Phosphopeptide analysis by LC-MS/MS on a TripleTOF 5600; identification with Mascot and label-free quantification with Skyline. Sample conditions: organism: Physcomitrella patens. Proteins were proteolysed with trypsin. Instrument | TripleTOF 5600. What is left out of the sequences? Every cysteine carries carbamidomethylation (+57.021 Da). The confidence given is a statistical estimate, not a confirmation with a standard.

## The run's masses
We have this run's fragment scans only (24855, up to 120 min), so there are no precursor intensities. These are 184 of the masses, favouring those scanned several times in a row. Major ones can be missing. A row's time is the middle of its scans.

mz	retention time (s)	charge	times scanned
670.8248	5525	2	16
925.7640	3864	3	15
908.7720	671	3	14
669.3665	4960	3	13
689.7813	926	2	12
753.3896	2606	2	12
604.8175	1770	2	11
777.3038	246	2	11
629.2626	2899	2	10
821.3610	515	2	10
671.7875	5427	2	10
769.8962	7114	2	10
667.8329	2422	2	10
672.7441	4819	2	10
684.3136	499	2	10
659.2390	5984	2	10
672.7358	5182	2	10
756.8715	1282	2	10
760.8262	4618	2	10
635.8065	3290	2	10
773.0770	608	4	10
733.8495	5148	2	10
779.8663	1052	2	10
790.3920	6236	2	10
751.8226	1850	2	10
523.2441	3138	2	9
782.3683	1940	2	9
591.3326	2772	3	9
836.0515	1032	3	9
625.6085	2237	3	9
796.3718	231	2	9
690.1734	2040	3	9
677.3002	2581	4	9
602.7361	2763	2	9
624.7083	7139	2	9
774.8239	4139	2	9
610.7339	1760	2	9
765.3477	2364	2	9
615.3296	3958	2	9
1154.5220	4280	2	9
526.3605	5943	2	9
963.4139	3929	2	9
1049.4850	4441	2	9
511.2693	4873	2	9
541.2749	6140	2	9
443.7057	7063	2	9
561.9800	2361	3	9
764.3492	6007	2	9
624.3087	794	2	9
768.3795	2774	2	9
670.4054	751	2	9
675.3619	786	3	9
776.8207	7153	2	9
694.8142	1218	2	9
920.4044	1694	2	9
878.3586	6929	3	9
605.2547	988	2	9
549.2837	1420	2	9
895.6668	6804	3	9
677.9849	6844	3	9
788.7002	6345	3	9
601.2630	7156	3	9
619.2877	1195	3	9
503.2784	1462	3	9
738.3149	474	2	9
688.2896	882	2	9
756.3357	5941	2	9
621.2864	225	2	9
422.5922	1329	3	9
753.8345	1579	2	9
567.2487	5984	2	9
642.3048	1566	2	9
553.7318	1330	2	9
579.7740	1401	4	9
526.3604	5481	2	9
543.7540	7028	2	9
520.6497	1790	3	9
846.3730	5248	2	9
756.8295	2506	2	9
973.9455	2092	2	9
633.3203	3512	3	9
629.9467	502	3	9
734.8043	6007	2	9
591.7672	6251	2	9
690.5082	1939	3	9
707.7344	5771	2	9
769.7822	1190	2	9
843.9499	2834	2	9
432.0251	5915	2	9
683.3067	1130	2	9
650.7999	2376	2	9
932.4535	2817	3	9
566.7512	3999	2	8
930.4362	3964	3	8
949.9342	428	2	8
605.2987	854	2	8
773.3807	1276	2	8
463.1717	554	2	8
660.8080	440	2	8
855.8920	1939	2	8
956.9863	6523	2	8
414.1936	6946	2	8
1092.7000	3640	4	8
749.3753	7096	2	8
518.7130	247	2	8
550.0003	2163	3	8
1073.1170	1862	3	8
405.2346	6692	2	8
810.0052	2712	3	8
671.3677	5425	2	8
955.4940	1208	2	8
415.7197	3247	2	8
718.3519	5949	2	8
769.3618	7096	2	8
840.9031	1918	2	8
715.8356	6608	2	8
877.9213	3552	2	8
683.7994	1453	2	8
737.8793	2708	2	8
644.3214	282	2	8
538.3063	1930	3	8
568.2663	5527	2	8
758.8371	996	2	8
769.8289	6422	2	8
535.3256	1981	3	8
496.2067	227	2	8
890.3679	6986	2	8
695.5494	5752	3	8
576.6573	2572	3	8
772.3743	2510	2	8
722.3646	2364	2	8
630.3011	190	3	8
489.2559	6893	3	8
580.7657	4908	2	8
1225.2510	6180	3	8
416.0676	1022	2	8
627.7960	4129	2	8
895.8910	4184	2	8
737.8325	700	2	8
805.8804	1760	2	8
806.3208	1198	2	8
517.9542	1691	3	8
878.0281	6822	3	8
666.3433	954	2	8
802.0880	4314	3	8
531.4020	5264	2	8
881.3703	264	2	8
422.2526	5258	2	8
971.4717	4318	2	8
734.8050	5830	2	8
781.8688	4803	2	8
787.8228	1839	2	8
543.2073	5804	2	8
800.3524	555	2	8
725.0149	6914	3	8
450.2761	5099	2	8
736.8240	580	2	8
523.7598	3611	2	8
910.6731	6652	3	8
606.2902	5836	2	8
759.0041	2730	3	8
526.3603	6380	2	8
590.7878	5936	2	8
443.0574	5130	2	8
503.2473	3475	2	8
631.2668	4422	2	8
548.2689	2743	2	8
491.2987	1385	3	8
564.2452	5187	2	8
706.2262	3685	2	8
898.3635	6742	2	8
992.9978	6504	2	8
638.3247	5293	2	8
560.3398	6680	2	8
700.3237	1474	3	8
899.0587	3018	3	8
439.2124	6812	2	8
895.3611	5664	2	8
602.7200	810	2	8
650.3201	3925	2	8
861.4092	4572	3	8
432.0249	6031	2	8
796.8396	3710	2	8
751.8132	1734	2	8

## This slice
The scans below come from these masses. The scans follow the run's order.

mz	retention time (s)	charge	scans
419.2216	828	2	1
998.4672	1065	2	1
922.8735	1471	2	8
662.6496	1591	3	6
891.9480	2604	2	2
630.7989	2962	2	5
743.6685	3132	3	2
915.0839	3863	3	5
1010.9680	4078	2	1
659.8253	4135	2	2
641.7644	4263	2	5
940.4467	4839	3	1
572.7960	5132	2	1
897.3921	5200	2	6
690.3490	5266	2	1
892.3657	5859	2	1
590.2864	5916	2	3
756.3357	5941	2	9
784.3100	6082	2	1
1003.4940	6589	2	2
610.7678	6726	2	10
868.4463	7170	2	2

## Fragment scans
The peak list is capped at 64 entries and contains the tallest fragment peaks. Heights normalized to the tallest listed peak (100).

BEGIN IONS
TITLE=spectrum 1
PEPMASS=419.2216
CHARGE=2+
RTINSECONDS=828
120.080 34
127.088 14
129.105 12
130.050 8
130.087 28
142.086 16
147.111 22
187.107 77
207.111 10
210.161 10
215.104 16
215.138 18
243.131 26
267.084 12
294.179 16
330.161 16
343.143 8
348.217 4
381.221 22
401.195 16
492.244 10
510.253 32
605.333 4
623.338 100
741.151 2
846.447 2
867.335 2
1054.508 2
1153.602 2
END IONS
What it could be:
- DVLESFK [0.85]
- DVLDTFK [0.05]
More than one sequence is compatible with the scan.
Assigned peaks, taking the likeliest candidate: 120.080 is immonium F; 130.087 is y(1)-NH3; 147.111 is y(1); 187.107 is a(2); 215.104 is b(2); 215.138 is internal LE-CO; 243.131 is internal LE; 294.179 is y(2); 492.244 is y(4)-H2O; 510.253 is y(4); 605.333 is y(5)-H2O; 623.338 is y(5)

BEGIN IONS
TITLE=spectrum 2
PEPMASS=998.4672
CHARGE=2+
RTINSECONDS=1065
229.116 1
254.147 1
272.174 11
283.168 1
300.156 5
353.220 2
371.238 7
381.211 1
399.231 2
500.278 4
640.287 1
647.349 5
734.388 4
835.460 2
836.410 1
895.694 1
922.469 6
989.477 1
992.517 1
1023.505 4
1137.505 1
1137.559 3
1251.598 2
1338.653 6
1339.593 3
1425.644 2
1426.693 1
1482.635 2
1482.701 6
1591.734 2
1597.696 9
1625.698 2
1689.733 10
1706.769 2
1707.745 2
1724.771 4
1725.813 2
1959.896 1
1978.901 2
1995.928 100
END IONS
What it could be:
- EVAVDGSSNNTSTSFEVPR [0.99]
Assigned peaks: 229.116 is b(2); 272.174 is y(2); 300.156 is b(3); 371.238 is y(3); 381.211 is b(4)-H2O; 399.231 is b(4); 500.278 is y(4); 640.287 is b(7)-H2O; 647.349 is y(5); 734.388 is y(6); 922.469 is y(8); 989.477 is precursor-H2O++; 1023.505 is y(9); 1137.559 is y(10); 1251.598 is y(11); 1338.653 is y(12); 1425.644 is y(13); 1482.701 is y(14); 1597.696 is y(15); 1625.698 is b(16); 1706.769 is b(17)-H2O; 1707.745 is b(17)-NH3; 1724.771 is b(17); 1995.928 is precursor

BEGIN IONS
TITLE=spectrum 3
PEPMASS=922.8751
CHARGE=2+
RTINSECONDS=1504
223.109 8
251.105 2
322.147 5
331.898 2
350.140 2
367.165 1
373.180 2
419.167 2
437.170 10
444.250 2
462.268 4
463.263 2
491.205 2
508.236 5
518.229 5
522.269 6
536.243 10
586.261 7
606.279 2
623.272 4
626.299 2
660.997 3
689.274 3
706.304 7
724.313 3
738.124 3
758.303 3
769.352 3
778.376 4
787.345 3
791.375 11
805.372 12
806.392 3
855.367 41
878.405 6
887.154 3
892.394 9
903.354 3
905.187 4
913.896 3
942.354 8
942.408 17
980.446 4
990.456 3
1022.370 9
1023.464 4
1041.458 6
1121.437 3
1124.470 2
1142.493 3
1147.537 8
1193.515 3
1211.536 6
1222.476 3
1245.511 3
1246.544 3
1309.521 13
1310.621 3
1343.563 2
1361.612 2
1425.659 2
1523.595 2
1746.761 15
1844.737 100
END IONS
What it could be:
- SYADVSTVS[Phospho]PGDYTM[Oxidation]R [0.60]
- SYADVST[Phospho]VSPGDYTM[Oxidation]R [0.40]
The site of the modification is ambiguous.
Assigned peaks, taking the likeliest candidate: 223.109 is a(2); 251.105 is b(2); 437.170 is b(4); 518.229 is b(5)-H2O; 522.269 is y(4)-CH4SO; 536.243 is b(5); 586.261 is y(4); 606.279 is y(11)-H3PO4++; 623.272 is b(6); 706.304 is b(7)-H2O; 724.313 is b(7); 758.303 is y(6); 791.375 is y(7)-CH4SO; 805.372 is b(8)-H2O; 855.367 is y(7); 892.394 is b(9)-H3PO4; 1022.370 is y(8); 1023.464 is y(9)-H3PO4; 1121.437 is y(9); 1211.536 is y(11)-H3PO4; 1222.476 is y(10); 1245.511 is y(11)-CH4SO; 1309.521 is y(11); 1310.621 is y(12)-H3PO4; 1425.659 is y(13)-H3PO4; 1523.595 is b(14); 1844.737 is precursor

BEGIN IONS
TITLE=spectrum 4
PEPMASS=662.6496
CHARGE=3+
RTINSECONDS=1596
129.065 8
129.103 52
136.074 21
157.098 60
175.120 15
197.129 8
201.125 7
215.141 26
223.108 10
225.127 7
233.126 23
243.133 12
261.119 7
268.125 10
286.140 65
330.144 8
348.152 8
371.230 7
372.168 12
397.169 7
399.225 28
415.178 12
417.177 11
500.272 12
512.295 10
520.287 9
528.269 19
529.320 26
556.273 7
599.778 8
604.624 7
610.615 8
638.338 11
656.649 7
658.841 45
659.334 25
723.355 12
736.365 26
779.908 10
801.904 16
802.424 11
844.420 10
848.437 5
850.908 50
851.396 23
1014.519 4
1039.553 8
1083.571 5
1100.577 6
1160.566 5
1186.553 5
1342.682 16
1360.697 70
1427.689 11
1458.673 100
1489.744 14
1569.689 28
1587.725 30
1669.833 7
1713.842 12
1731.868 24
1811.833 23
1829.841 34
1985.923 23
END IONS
What it could be:
- GVEIEPYSSLNTS[Phospho]PTRR [0.75]
- GVEIEPYSS[Phospho]LNTSPTRR [0.10]
- GVEIEPYSSLNT[Phospho]SPTRR [0.05]
The site of the modification is ambiguous.
Assigned peaks, taking the likeliest candidate: 129.103 is a(2); 136.074 is immonium Y; 157.098 is b(2); 175.120 is y(1); 201.125 is internal SL; 215.141 is internal EI-CO; 225.127 is internal EI-H2O; 243.133 is internal EI; 286.140 is b(3); 371.230 is a(4); 399.225 is b(4); 500.272 is a(5); 512.295 is y(4)-NH3; 528.269 is b(5); 529.320 is y(4); 556.273 is y(9)++; 599.778 is y(10)++; 656.649 is precursor-H2O+++; 850.908 is y(14)++; 1100.577 is y(10)-H3PO4; 1360.697 is y(12)-H3PO4; 1458.673 is y(12); 1489.744 is y(13)-H3PO4; 1587.725 is y(13); 1713.842 is b(16)-H3PO4; 1731.868 is y(15)-H3PO4; 1811.833 is b(16); 1829.841 is y(15)

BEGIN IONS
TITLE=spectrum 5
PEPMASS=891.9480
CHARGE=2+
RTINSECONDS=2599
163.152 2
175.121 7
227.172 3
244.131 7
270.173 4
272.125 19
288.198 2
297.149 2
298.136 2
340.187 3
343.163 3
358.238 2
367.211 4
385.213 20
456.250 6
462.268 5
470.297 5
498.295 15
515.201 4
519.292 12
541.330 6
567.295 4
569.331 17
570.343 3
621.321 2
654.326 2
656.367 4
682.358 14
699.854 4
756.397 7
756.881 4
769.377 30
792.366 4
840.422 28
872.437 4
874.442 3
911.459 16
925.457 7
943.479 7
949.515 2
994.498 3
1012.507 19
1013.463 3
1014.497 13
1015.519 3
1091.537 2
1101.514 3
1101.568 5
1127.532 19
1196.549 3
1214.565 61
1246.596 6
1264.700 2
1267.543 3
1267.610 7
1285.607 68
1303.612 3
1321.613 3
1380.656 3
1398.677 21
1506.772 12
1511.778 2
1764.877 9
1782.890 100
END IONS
What it could be:
- DGVLLASDTAASYGSTVR [0.99]
Assigned peaks: 175.121 is y(1); 244.131 is a(3); 272.125 is b(3); 385.213 is b(4); 462.268 is y(4); 470.297 is a(5); 498.295 is b(5); 519.292 is y(5); 569.331 is b(6); 656.367 is b(7); 682.358 is y(6); 699.854 is y(14)++; 756.397 is y(15)++; 769.377 is y(7); 840.422 is y(8); 872.437 is b(9); 911.459 is y(9); 925.457 is b(10)-H2O; 943.479 is b(10); 994.498 is y(10)-H2O; 1012.507 is y(10); 1014.497 is b(11); 1127.532 is y(11); 1196.549 is y(12)-H2O; 1214.565 is y(12); 1246.596 is b(13)-H2O; 1267.610 is y(13)-H2O; 1285.607 is y(13); 1303.612 is b(14)-H2O; 1321.613 is b(14); 1380.656 is y(14)-H2O; 1398.677 is y(14); 1511.778 is y(15); 1782.890 is precursor

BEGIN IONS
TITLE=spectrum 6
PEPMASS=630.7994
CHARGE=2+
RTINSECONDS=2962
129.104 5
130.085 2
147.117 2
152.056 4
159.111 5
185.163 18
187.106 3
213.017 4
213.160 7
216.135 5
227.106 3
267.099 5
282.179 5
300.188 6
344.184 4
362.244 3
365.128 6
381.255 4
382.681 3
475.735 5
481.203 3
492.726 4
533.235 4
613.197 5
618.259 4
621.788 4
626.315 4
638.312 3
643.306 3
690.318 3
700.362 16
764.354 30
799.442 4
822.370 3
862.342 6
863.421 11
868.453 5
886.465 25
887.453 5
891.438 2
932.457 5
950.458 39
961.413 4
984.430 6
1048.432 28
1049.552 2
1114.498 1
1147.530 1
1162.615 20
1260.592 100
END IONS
What it could be:
- LVSVGS[Phospho]M[Oxidation]ESKK [0.95]
Assigned peaks: 129.104 is y(1)-H2O; 130.085 is y(1)-NH3; 185.163 is a(2); 213.160 is b(2); 216.135 is internal SK; 282.179 is b(3)-H2O; 300.188 is b(3); 362.244 is y(3); 381.255 is b(4)-H2O; 382.681 is y(7)-H3PO4++; 475.735 is y(9)-H3PO4++; 481.203 is y(8)++; 621.788 is precursor-H2O++; 638.312 is y(5); 764.354 is y(7)-H3PO4; 862.342 is y(7); 863.421 is y(8)-H3PO4; 950.458 is y(9)-H3PO4; 961.413 is y(8); 1048.432 is y(9); 1114.498 is b(10); 1260.592 is precursor

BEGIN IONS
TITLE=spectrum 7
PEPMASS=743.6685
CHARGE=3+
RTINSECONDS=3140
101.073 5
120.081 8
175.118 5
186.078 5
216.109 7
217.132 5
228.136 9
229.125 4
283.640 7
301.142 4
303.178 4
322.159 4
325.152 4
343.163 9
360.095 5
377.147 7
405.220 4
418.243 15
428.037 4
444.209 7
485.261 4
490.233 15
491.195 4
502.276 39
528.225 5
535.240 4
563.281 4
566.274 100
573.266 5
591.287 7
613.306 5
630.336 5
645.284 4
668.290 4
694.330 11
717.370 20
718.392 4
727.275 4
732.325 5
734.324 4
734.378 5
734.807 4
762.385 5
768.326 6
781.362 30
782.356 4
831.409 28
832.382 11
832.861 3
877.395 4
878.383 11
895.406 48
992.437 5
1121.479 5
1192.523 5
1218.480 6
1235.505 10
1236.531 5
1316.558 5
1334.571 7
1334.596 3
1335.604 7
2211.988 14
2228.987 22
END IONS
What it could be: unknown

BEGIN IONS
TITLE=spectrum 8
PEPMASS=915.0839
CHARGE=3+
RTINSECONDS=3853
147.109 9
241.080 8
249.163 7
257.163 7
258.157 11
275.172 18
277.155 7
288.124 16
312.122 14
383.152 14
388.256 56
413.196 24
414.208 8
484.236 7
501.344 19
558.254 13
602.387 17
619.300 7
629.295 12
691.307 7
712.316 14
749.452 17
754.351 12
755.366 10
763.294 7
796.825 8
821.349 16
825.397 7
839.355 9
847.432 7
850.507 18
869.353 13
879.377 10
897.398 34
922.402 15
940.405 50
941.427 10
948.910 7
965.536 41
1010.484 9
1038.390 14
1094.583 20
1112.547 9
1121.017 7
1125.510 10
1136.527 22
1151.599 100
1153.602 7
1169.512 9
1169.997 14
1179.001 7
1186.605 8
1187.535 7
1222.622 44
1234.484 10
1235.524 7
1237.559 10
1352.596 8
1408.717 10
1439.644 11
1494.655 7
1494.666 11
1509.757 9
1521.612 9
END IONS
What it could be:
- ADAAAGKGEDAPVT[Phospho]DAAGEDTFTIIQK at M+1 [0.90]
Assigned peaks: 257.163 is y(2)-H2O; 275.172 is y(2); 388.256 is y(3); 501.344 is y(4); 602.387 is y(5); 749.452 is y(6); 754.351 is b(9)-NH3; 850.507 is y(7); 869.353 is b(10)-NH3; 940.405 is b(11)-NH3; 965.536 is y(8); 1094.583 is y(9); 1136.527 is b(13)-NH3; 1151.599 is y(10); 1169.512 is b(24)-NH3++; 1222.622 is y(11); 1408.717 is y(13)

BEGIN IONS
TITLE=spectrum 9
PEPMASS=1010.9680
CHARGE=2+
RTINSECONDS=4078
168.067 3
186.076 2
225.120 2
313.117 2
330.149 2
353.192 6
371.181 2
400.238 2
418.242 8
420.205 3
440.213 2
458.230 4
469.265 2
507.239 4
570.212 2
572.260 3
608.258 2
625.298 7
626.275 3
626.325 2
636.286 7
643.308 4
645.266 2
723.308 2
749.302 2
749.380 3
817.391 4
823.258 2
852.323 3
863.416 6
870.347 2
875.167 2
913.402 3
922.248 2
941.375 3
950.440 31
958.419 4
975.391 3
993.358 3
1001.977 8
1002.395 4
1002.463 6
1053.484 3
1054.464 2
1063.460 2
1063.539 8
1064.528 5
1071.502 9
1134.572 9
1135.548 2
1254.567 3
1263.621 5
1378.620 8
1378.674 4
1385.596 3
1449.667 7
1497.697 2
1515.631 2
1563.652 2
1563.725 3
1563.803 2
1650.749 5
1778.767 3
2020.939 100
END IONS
What it could be:
- ELQSNADEAISNLESDASK [0.99]
Assigned peaks: 225.120 is b(2)-H2O; 420.205 is y(4); 440.213 is b(4)-H2O; 458.230 is b(4); 507.239 is y(5); 572.260 is b(5); 625.298 is b(6)-H2O; 626.275 is b(6)-NH3; 636.286 is y(6); 643.308 is b(6); 749.380 is y(7); 863.416 is y(8); 870.347 is b(8)-NH3; 941.375 is b(9)-NH3; 950.440 is y(9); 958.419 is b(9); 1001.977 is precursor-H2O++; 1002.463 is precursor-NH3++; 1053.484 is b(10)-H2O; 1054.464 is b(10)-NH3; 1063.539 is y(10); 1071.502 is b(10); 1134.572 is y(11); 1254.567 is b(12)-H2O; 1263.621 is y(12); 1378.620 is y(13); 1449.667 is y(14); 1497.697 is b(14)-NH3; 1563.725 is y(15); 1650.749 is y(16); 2020.939 is precursor

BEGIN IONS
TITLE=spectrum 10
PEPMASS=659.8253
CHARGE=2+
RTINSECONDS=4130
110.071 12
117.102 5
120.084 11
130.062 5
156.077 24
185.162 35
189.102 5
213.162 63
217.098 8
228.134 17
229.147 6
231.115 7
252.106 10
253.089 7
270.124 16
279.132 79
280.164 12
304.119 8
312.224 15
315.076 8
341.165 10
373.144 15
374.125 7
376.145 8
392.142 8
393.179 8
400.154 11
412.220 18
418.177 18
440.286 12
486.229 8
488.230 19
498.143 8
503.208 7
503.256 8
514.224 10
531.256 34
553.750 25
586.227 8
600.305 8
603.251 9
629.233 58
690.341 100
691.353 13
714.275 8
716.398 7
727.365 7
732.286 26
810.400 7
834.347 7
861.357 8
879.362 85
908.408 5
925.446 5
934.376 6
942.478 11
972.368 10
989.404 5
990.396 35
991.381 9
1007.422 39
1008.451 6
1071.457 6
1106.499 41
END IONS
What it could be:
- VLVQFEDFANH [0.99]
Assigned peaks: 110.071 is immonium H; 156.077 is y(1); 185.162 is a(2); 213.162 is b(2); 228.134 is internal VQ; 253.089 is y(2)-NH3; 270.124 is y(2); 312.224 is b(3); 440.286 is b(4); 488.230 is y(4); 553.750 is y(9)++; 586.227 is y(5)-NH3; 603.251 is y(5); 714.275 is y(6)-H2O; 716.398 is b(6); 732.286 is y(6); 861.357 is y(7)-H2O; 879.362 is y(7); 989.404 is y(8)-H2O; 990.396 is y(8)-NH3; 1007.422 is y(8); 1106.499 is y(9)

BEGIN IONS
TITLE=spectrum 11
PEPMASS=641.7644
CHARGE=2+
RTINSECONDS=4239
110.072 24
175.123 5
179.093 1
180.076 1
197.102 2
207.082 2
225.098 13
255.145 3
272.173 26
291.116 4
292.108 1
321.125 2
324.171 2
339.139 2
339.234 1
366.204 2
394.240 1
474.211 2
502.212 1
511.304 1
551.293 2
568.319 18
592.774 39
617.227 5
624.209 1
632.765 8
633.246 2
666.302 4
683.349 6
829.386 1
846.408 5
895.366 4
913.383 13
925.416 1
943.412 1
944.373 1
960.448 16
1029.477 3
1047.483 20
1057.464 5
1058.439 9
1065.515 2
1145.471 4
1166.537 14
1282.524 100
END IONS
What it could be:
- HSNYDGGLS[Phospho]PR [0.99]
Assigned peaks: 110.072 is immonium H; 175.123 is y(1); 197.102 is a(2); 225.098 is b(2); 255.145 is y(2)-NH3; 272.173 is y(2); 321.125 is b(3)-H2O; 339.139 is b(3); 474.211 is a(4); 502.212 is b(4); 511.304 is y(5)-H3PO4; 568.319 is y(6)-H3PO4; 592.774 is precursor-H3PO4++; 617.227 is b(5); 632.765 is precursor-H2O++; 633.246 is precursor-NH3++; 666.302 is y(6); 683.349 is y(7)-H3PO4; 846.408 is y(8)-H3PO4; 913.383 is b(9)-H3PO4; 944.373 is y(8); 960.448 is y(9)-H3PO4; 1047.483 is y(10)-H3PO4; 1058.439 is y(9); 1145.471 is y(10); 1282.524 is precursor

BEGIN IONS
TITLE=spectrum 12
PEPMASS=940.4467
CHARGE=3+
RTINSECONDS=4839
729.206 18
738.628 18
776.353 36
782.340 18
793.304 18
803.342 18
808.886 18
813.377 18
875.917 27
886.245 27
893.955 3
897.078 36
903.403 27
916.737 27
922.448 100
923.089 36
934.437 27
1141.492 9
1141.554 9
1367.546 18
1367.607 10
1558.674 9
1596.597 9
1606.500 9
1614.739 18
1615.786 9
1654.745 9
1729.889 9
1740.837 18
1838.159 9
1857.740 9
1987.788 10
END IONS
What it could be: not identified

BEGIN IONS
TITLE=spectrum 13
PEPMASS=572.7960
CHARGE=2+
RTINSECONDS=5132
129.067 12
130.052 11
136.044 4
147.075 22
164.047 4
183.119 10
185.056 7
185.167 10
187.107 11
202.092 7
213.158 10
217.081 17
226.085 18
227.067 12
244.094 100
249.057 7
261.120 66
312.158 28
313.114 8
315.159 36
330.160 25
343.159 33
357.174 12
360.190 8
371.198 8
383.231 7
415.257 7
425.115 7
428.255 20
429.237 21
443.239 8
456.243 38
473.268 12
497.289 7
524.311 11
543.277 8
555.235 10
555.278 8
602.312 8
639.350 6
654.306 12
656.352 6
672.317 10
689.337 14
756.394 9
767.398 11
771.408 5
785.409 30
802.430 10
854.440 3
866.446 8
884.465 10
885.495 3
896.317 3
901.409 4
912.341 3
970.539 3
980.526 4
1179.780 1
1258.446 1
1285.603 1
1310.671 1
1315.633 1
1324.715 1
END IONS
What it could be:
- GADVLSELVNQ [0.99]
Assigned peaks: 129.067 is b(2); 130.052 is y(1)-NH3; 147.075 is y(1); 213.158 is internal VL; 217.081 is internal SE; 226.085 is b(3)-H2O; 244.094 is b(3); 261.120 is y(2); 343.159 is b(4); 360.190 is y(3); 456.243 is b(5); 473.268 is y(4); 543.277 is b(6); 602.312 is y(5); 654.306 is b(7)-H2O; 672.317 is b(7); 689.337 is y(6); 767.398 is b(8)-H2O; 785.409 is b(8); 802.430 is y(7); 866.446 is b(9)-H2O; 884.465 is b(9)

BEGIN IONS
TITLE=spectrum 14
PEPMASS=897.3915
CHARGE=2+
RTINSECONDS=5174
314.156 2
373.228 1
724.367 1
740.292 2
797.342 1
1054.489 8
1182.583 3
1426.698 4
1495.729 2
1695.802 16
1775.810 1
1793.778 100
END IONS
What it could be:
- AES[Phospho]PFKGGSEGYQQTK [0.90]
Assigned peaks: 724.367 is y(6); 740.292 is b(6); 797.342 is y(14)++; 1054.489 is y(10); 1182.583 is y(11); 1426.698 is y(13); 1495.729 is y(14)-H3PO4; 1793.778 is precursor

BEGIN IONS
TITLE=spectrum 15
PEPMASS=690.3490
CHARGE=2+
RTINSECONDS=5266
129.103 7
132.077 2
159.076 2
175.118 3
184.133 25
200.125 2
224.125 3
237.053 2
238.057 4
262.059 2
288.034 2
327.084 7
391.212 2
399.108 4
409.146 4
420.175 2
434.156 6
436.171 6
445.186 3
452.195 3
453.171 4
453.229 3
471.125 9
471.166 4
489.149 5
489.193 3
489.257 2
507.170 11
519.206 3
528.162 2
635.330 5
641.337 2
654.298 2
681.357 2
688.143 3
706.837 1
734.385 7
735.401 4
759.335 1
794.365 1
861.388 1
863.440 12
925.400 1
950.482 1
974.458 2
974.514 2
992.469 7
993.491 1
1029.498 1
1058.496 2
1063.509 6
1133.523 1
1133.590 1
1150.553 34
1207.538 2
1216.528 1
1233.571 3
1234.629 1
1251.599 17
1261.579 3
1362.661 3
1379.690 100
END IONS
What it could be:
- KTSAEEVNQAFR [0.99]
Assigned peaks: 175.118 is y(1); 635.330 is y(5); 681.357 is precursor-H2O++; 734.385 is y(6); 863.440 is y(7); 974.458 is y(8)-H2O; 992.469 is y(8); 1058.496 is b(10); 1063.509 is y(9); 1133.523 is y(10)-NH3; 1150.553 is y(10); 1233.571 is y(11)-H2O; 1251.599 is y(11); 1379.690 is precursor

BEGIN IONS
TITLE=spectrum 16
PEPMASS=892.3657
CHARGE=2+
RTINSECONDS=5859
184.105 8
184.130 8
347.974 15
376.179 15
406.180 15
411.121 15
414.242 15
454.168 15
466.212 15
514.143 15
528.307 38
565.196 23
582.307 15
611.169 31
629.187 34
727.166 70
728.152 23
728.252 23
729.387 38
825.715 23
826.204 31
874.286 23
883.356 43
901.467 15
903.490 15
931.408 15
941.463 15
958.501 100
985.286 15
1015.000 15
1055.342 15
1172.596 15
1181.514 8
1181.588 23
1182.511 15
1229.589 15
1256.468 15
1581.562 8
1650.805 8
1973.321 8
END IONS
What it could be:
- [Gln->pyro-Glu]-QM[Oxidation]S[Phospho]EGDVGTANSPQVGK [0.90]
Assigned peaks: 414.242 is y(4)-NH3; 528.307 is y(5); 629.187 is b(6)-H3PO4; 727.166 is b(6); 728.252 is b(7)-H3PO4; 729.387 is y(7); 883.356 is precursor-H2O++; 901.467 is y(9); 941.463 is y(10)-NH3; 958.501 is y(10); 1055.342 is b(10); 1172.596 is y(12); 1229.589 is y(13)

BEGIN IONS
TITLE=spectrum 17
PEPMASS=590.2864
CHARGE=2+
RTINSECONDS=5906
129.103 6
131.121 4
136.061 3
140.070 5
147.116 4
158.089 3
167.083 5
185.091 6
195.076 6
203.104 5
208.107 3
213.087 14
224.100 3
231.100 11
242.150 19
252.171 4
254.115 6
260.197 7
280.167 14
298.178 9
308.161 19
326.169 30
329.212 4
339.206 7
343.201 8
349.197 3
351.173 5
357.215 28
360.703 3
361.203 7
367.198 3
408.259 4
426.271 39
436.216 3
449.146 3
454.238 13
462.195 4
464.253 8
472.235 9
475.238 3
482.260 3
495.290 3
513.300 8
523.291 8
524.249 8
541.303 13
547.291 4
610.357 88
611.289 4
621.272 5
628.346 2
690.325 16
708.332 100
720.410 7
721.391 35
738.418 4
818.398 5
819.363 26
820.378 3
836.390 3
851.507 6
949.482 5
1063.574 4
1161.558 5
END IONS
What it could be:
- ETIQPSPS[Phospho]LK [0.99]
Assigned peaks: 129.103 is y(1)-H2O; 147.116 is y(1); 167.083 is internal PS-H2O; 185.091 is internal PS; 203.104 is a(2); 213.087 is b(2)-H2O; 231.100 is b(2); 242.150 is internal IQ; 260.197 is y(2); 326.169 is b(3)-H2O; 329.212 is y(3)-H3PO4; 343.201 is internal TIQ; 426.271 is y(4)-H3PO4; 449.146 is internal PSPS[Phospho]; 454.238 is b(4)-H2O; 472.235 is b(4); 475.238 is y(8)++; 513.300 is y(5)-H3PO4; 524.249 is y(4); 541.303 is precursor-H3PO4++; 610.357 is y(6)-H3PO4; 611.289 is y(5); 690.325 is y(6)-H2O; 708.332 is y(6); 738.418 is y(7)-H3PO4; 819.363 is y(7)-NH3; 836.390 is y(7); 851.507 is y(8)-H3PO4; 949.482 is y(8)

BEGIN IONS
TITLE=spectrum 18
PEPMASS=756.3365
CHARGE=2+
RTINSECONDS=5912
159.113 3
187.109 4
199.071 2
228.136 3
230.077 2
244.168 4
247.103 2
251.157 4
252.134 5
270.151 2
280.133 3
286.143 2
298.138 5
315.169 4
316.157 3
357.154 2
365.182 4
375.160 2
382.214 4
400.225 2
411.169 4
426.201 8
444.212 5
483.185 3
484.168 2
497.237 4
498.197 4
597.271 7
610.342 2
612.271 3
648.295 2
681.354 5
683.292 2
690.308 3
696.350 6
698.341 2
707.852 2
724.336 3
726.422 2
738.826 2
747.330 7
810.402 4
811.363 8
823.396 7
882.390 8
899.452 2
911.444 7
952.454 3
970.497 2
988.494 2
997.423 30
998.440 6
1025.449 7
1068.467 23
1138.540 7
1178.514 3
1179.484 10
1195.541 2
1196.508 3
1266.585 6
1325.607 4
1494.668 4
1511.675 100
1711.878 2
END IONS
What it could be:
- ESVQADADVVSS[Phospho]PK [0.95]
Assigned peaks: 199.071 is b(2)-H2O; 244.168 is y(2); 286.143 is internal ADV; 298.138 is b(3)-H2O; 315.169 is internal SVQ; 400.225 is y(4)-H3PO4; 411.169 is y(3); 426.201 is b(4)-H2O; 444.212 is b(4); 497.237 is b(5)-H2O; 498.197 is y(4); 597.271 is y(5); 612.271 is b(6)-H2O; 648.295 is y(12)++; 683.292 is b(7)-H2O; 747.330 is precursor-H2O++; 811.363 is y(7); 882.390 is y(8); 899.452 is y(9)-H3PO4; 970.497 is y(10)-H3PO4; 997.423 is y(9); 1068.467 is y(10); 1178.514 is y(11)-H2O; 1179.484 is y(11)-NH3; 1196.508 is y(11); 1511.675 is precursor

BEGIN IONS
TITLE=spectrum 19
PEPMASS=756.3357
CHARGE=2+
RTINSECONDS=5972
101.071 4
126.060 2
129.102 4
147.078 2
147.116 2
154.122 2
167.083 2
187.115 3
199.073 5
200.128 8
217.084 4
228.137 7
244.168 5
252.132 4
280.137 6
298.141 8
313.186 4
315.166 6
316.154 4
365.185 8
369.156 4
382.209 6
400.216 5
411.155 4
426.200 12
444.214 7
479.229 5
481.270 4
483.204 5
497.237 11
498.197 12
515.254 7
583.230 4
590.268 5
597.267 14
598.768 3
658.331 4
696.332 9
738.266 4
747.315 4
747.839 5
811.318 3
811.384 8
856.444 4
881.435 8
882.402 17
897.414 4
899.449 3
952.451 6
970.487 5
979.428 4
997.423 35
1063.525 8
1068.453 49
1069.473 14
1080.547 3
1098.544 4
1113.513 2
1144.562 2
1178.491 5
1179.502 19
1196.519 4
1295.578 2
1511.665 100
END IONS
The same precursor as scan 18. Recurring here: that scan's b(4), y(2), y(4), y(5), y(8), y(9), y(10) and y(11).
What it could be:
- ESVQADADVVSS[Phospho]PK [0.90]
- ESVQADADVVS[Phospho]SPK [0.05]
The site of the modification is ambiguous.
Assigned peaks, taking the likeliest candidate: 101.071 is immonium Q; 129.102 is y(1)-H2O; 147.116 is y(1); 199.073 is b(2)-H2O; 217.084 is b(2); 228.137 is internal VQ; 244.168 is y(2); 298.141 is b(3)-H2O; 313.186 is y(3)-H3PO4; 315.166 is internal SVQ; 316.154 is b(3); 400.216 is y(4)-H3PO4; 426.200 is b(4)-H2O; 444.214 is b(4); 497.237 is b(5)-H2O; 498.197 is y(4); 515.254 is b(5); 597.267 is y(5); 598.768 is y(11)++; 696.332 is y(6); 747.839 is precursor-NH3++; 882.402 is y(8); 897.414 is b(9)-H2O; 899.449 is y(9)-H3PO4; 970.487 is y(10)-H3PO4; 979.428 is y(9)-H2O; 997.423 is y(9); 1068.453 is y(10); 1098.544 is y(11)-H3PO4; 1178.491 is y(11)-H2O; 1179.502 is y(11)-NH3; 1196.519 is y(11); 1295.578 is y(12); 1511.665 is precursor

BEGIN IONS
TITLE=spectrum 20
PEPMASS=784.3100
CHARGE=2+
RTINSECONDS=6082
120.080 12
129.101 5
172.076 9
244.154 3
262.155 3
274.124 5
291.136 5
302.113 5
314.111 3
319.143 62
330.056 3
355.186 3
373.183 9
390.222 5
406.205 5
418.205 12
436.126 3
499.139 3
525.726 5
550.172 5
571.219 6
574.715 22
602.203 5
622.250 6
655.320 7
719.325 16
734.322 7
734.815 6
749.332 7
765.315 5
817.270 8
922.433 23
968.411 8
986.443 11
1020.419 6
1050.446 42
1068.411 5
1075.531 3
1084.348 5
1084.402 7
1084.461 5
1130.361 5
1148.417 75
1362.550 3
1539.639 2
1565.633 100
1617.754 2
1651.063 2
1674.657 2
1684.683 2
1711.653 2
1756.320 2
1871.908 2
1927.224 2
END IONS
What it could be: none found

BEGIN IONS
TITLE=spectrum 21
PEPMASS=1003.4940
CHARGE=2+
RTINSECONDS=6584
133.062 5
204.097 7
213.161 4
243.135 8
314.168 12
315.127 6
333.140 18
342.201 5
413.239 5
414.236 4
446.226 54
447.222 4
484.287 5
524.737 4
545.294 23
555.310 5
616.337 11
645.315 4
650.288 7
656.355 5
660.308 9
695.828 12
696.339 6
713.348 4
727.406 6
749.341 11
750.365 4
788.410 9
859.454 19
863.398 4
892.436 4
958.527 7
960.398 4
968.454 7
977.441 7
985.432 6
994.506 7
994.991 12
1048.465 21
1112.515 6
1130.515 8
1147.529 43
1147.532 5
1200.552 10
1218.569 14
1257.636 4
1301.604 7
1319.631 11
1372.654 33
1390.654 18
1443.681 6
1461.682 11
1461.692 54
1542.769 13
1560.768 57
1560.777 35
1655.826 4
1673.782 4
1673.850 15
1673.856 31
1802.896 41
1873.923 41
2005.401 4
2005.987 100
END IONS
What it could be:
- TASEGGFVNNAVATAAVLEAN [0.99]
Assigned peaks: 133.062 is y(1); 204.097 is y(2); 213.161 is internal VL; 243.135 is internal LE; 315.127 is y(3)-H2O; 333.140 is y(3); 342.201 is internal VLE; 413.239 is internal AVLE; 446.226 is y(4); 545.294 is y(5); 616.337 is y(6); 650.288 is b(7); 749.341 is b(8); 788.410 is y(8); 859.454 is y(9); 863.398 is b(9); 958.527 is y(10); 960.398 is b(10)-NH3; 977.441 is b(10); 994.506 is precursor-H2O++; 994.991 is precursor-NH3++; 1048.465 is b(11); 1130.515 is b(12)-NH3; 1147.532 is b(12); 1200.552 is b(13)-H2O; 1218.569 is b(13); 1257.636 is y(13); 1301.604 is b(14)-H2O; 1319.631 is b(14); 1372.654 is b(15)-H2O; 1390.654 is b(15); 1443.681 is b(16)-H2O; 1461.692 is b(16); 1542.769 is b(17)-H2O; 1560.768 is b(17); 1560.777 is y(16); 1655.826 is b(18)-H2O; 1673.850 is b(18); 1802.896 is b(19); 1873.923 is b(20); 2005.987 is precursor

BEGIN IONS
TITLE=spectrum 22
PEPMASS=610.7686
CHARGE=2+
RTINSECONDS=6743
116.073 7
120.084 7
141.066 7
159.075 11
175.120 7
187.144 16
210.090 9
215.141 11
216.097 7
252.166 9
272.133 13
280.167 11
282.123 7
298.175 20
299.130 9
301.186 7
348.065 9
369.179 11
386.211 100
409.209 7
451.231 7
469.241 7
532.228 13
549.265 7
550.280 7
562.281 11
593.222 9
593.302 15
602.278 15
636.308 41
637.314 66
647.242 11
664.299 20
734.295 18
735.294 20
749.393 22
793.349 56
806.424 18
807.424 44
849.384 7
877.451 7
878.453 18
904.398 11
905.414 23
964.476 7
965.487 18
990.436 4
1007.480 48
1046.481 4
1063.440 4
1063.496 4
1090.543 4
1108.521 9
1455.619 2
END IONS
What it could be: no peptide assigned

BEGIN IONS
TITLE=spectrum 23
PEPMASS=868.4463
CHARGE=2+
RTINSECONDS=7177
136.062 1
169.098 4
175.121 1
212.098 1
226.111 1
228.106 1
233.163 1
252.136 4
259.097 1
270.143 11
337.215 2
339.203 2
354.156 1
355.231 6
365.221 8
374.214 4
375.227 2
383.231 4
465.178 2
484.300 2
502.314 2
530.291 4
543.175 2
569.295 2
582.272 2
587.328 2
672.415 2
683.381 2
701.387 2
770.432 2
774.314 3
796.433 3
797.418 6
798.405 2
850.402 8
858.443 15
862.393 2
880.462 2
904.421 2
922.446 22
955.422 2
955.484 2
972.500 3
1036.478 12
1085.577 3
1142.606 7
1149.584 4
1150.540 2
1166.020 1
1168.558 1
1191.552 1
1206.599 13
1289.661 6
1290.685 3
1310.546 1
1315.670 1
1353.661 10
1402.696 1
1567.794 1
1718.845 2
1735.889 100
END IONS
What it could be:
- PATIFGLNPGEAFM[Oxidation]VR [0.95]
Assigned peaks: 169.098 is b(2); 175.121 is y(1); 252.136 is b(3)-H2O; 270.143 is b(3); 365.221 is b(4)-H2O; 383.231 is b(4); 530.291 is b(5); 587.328 is b(6); 796.433 is b(8)-H2O; 797.418 is b(8)-NH3; 858.443 is y(8)-CH4SO; 904.421 is y(8)-H2O; 922.446 is y(8); 1036.478 is y(9); 1085.577 is y(10)-CH4SO; 1149.584 is y(10); 1206.599 is y(11); 1289.661 is y(12)-CH4SO; 1315.670 is b(13); 1353.661 is y(12); 1567.794 is y(14); 1735.889 is precursor

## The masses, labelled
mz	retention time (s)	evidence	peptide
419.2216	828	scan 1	DVLESFK
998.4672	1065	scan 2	EVAVDGSSNNTSTSFEVPR
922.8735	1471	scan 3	SYADVSTVS[Phospho]PGDYTM[Oxidation]R (site uncertain)
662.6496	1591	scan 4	GVEIEPYSSLNTS[Phospho]PTRR (site uncertain)
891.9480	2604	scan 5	DGVLLASDTAASYGSTVR
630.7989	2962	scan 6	LVSVGS[Phospho]M[Oxidation]ESKK
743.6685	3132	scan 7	not assigned
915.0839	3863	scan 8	ADAAAGKGEDAPVT[Phospho]DAAGEDTFTIIQK at M+1
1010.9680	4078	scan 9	ELQSNADEAISNLESDASK
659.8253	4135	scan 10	VLVQFEDFANH
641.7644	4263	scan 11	HSNYDGGLS[Phospho]PR
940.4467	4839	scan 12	not assigned
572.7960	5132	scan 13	GADVLSELVNQ
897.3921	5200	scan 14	AES[Phospho]PFKGGSEGYQQTK
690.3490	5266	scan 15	KTSAEEVNQAFR
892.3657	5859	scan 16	[Gln->pyro-Glu]-QM[Oxidation]S[Phospho]EGDVGTANSPQVGK
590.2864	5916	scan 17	ETIQPSPS[Phospho]LK
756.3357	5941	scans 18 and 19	ESVQADADVVSS[Phospho]PK
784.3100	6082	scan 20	not assigned
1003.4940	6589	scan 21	TASEGGFVNNAVATAAVLEAN
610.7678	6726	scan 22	not assigned
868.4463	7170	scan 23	PATIFGLNPGEAFM[Oxidation]VR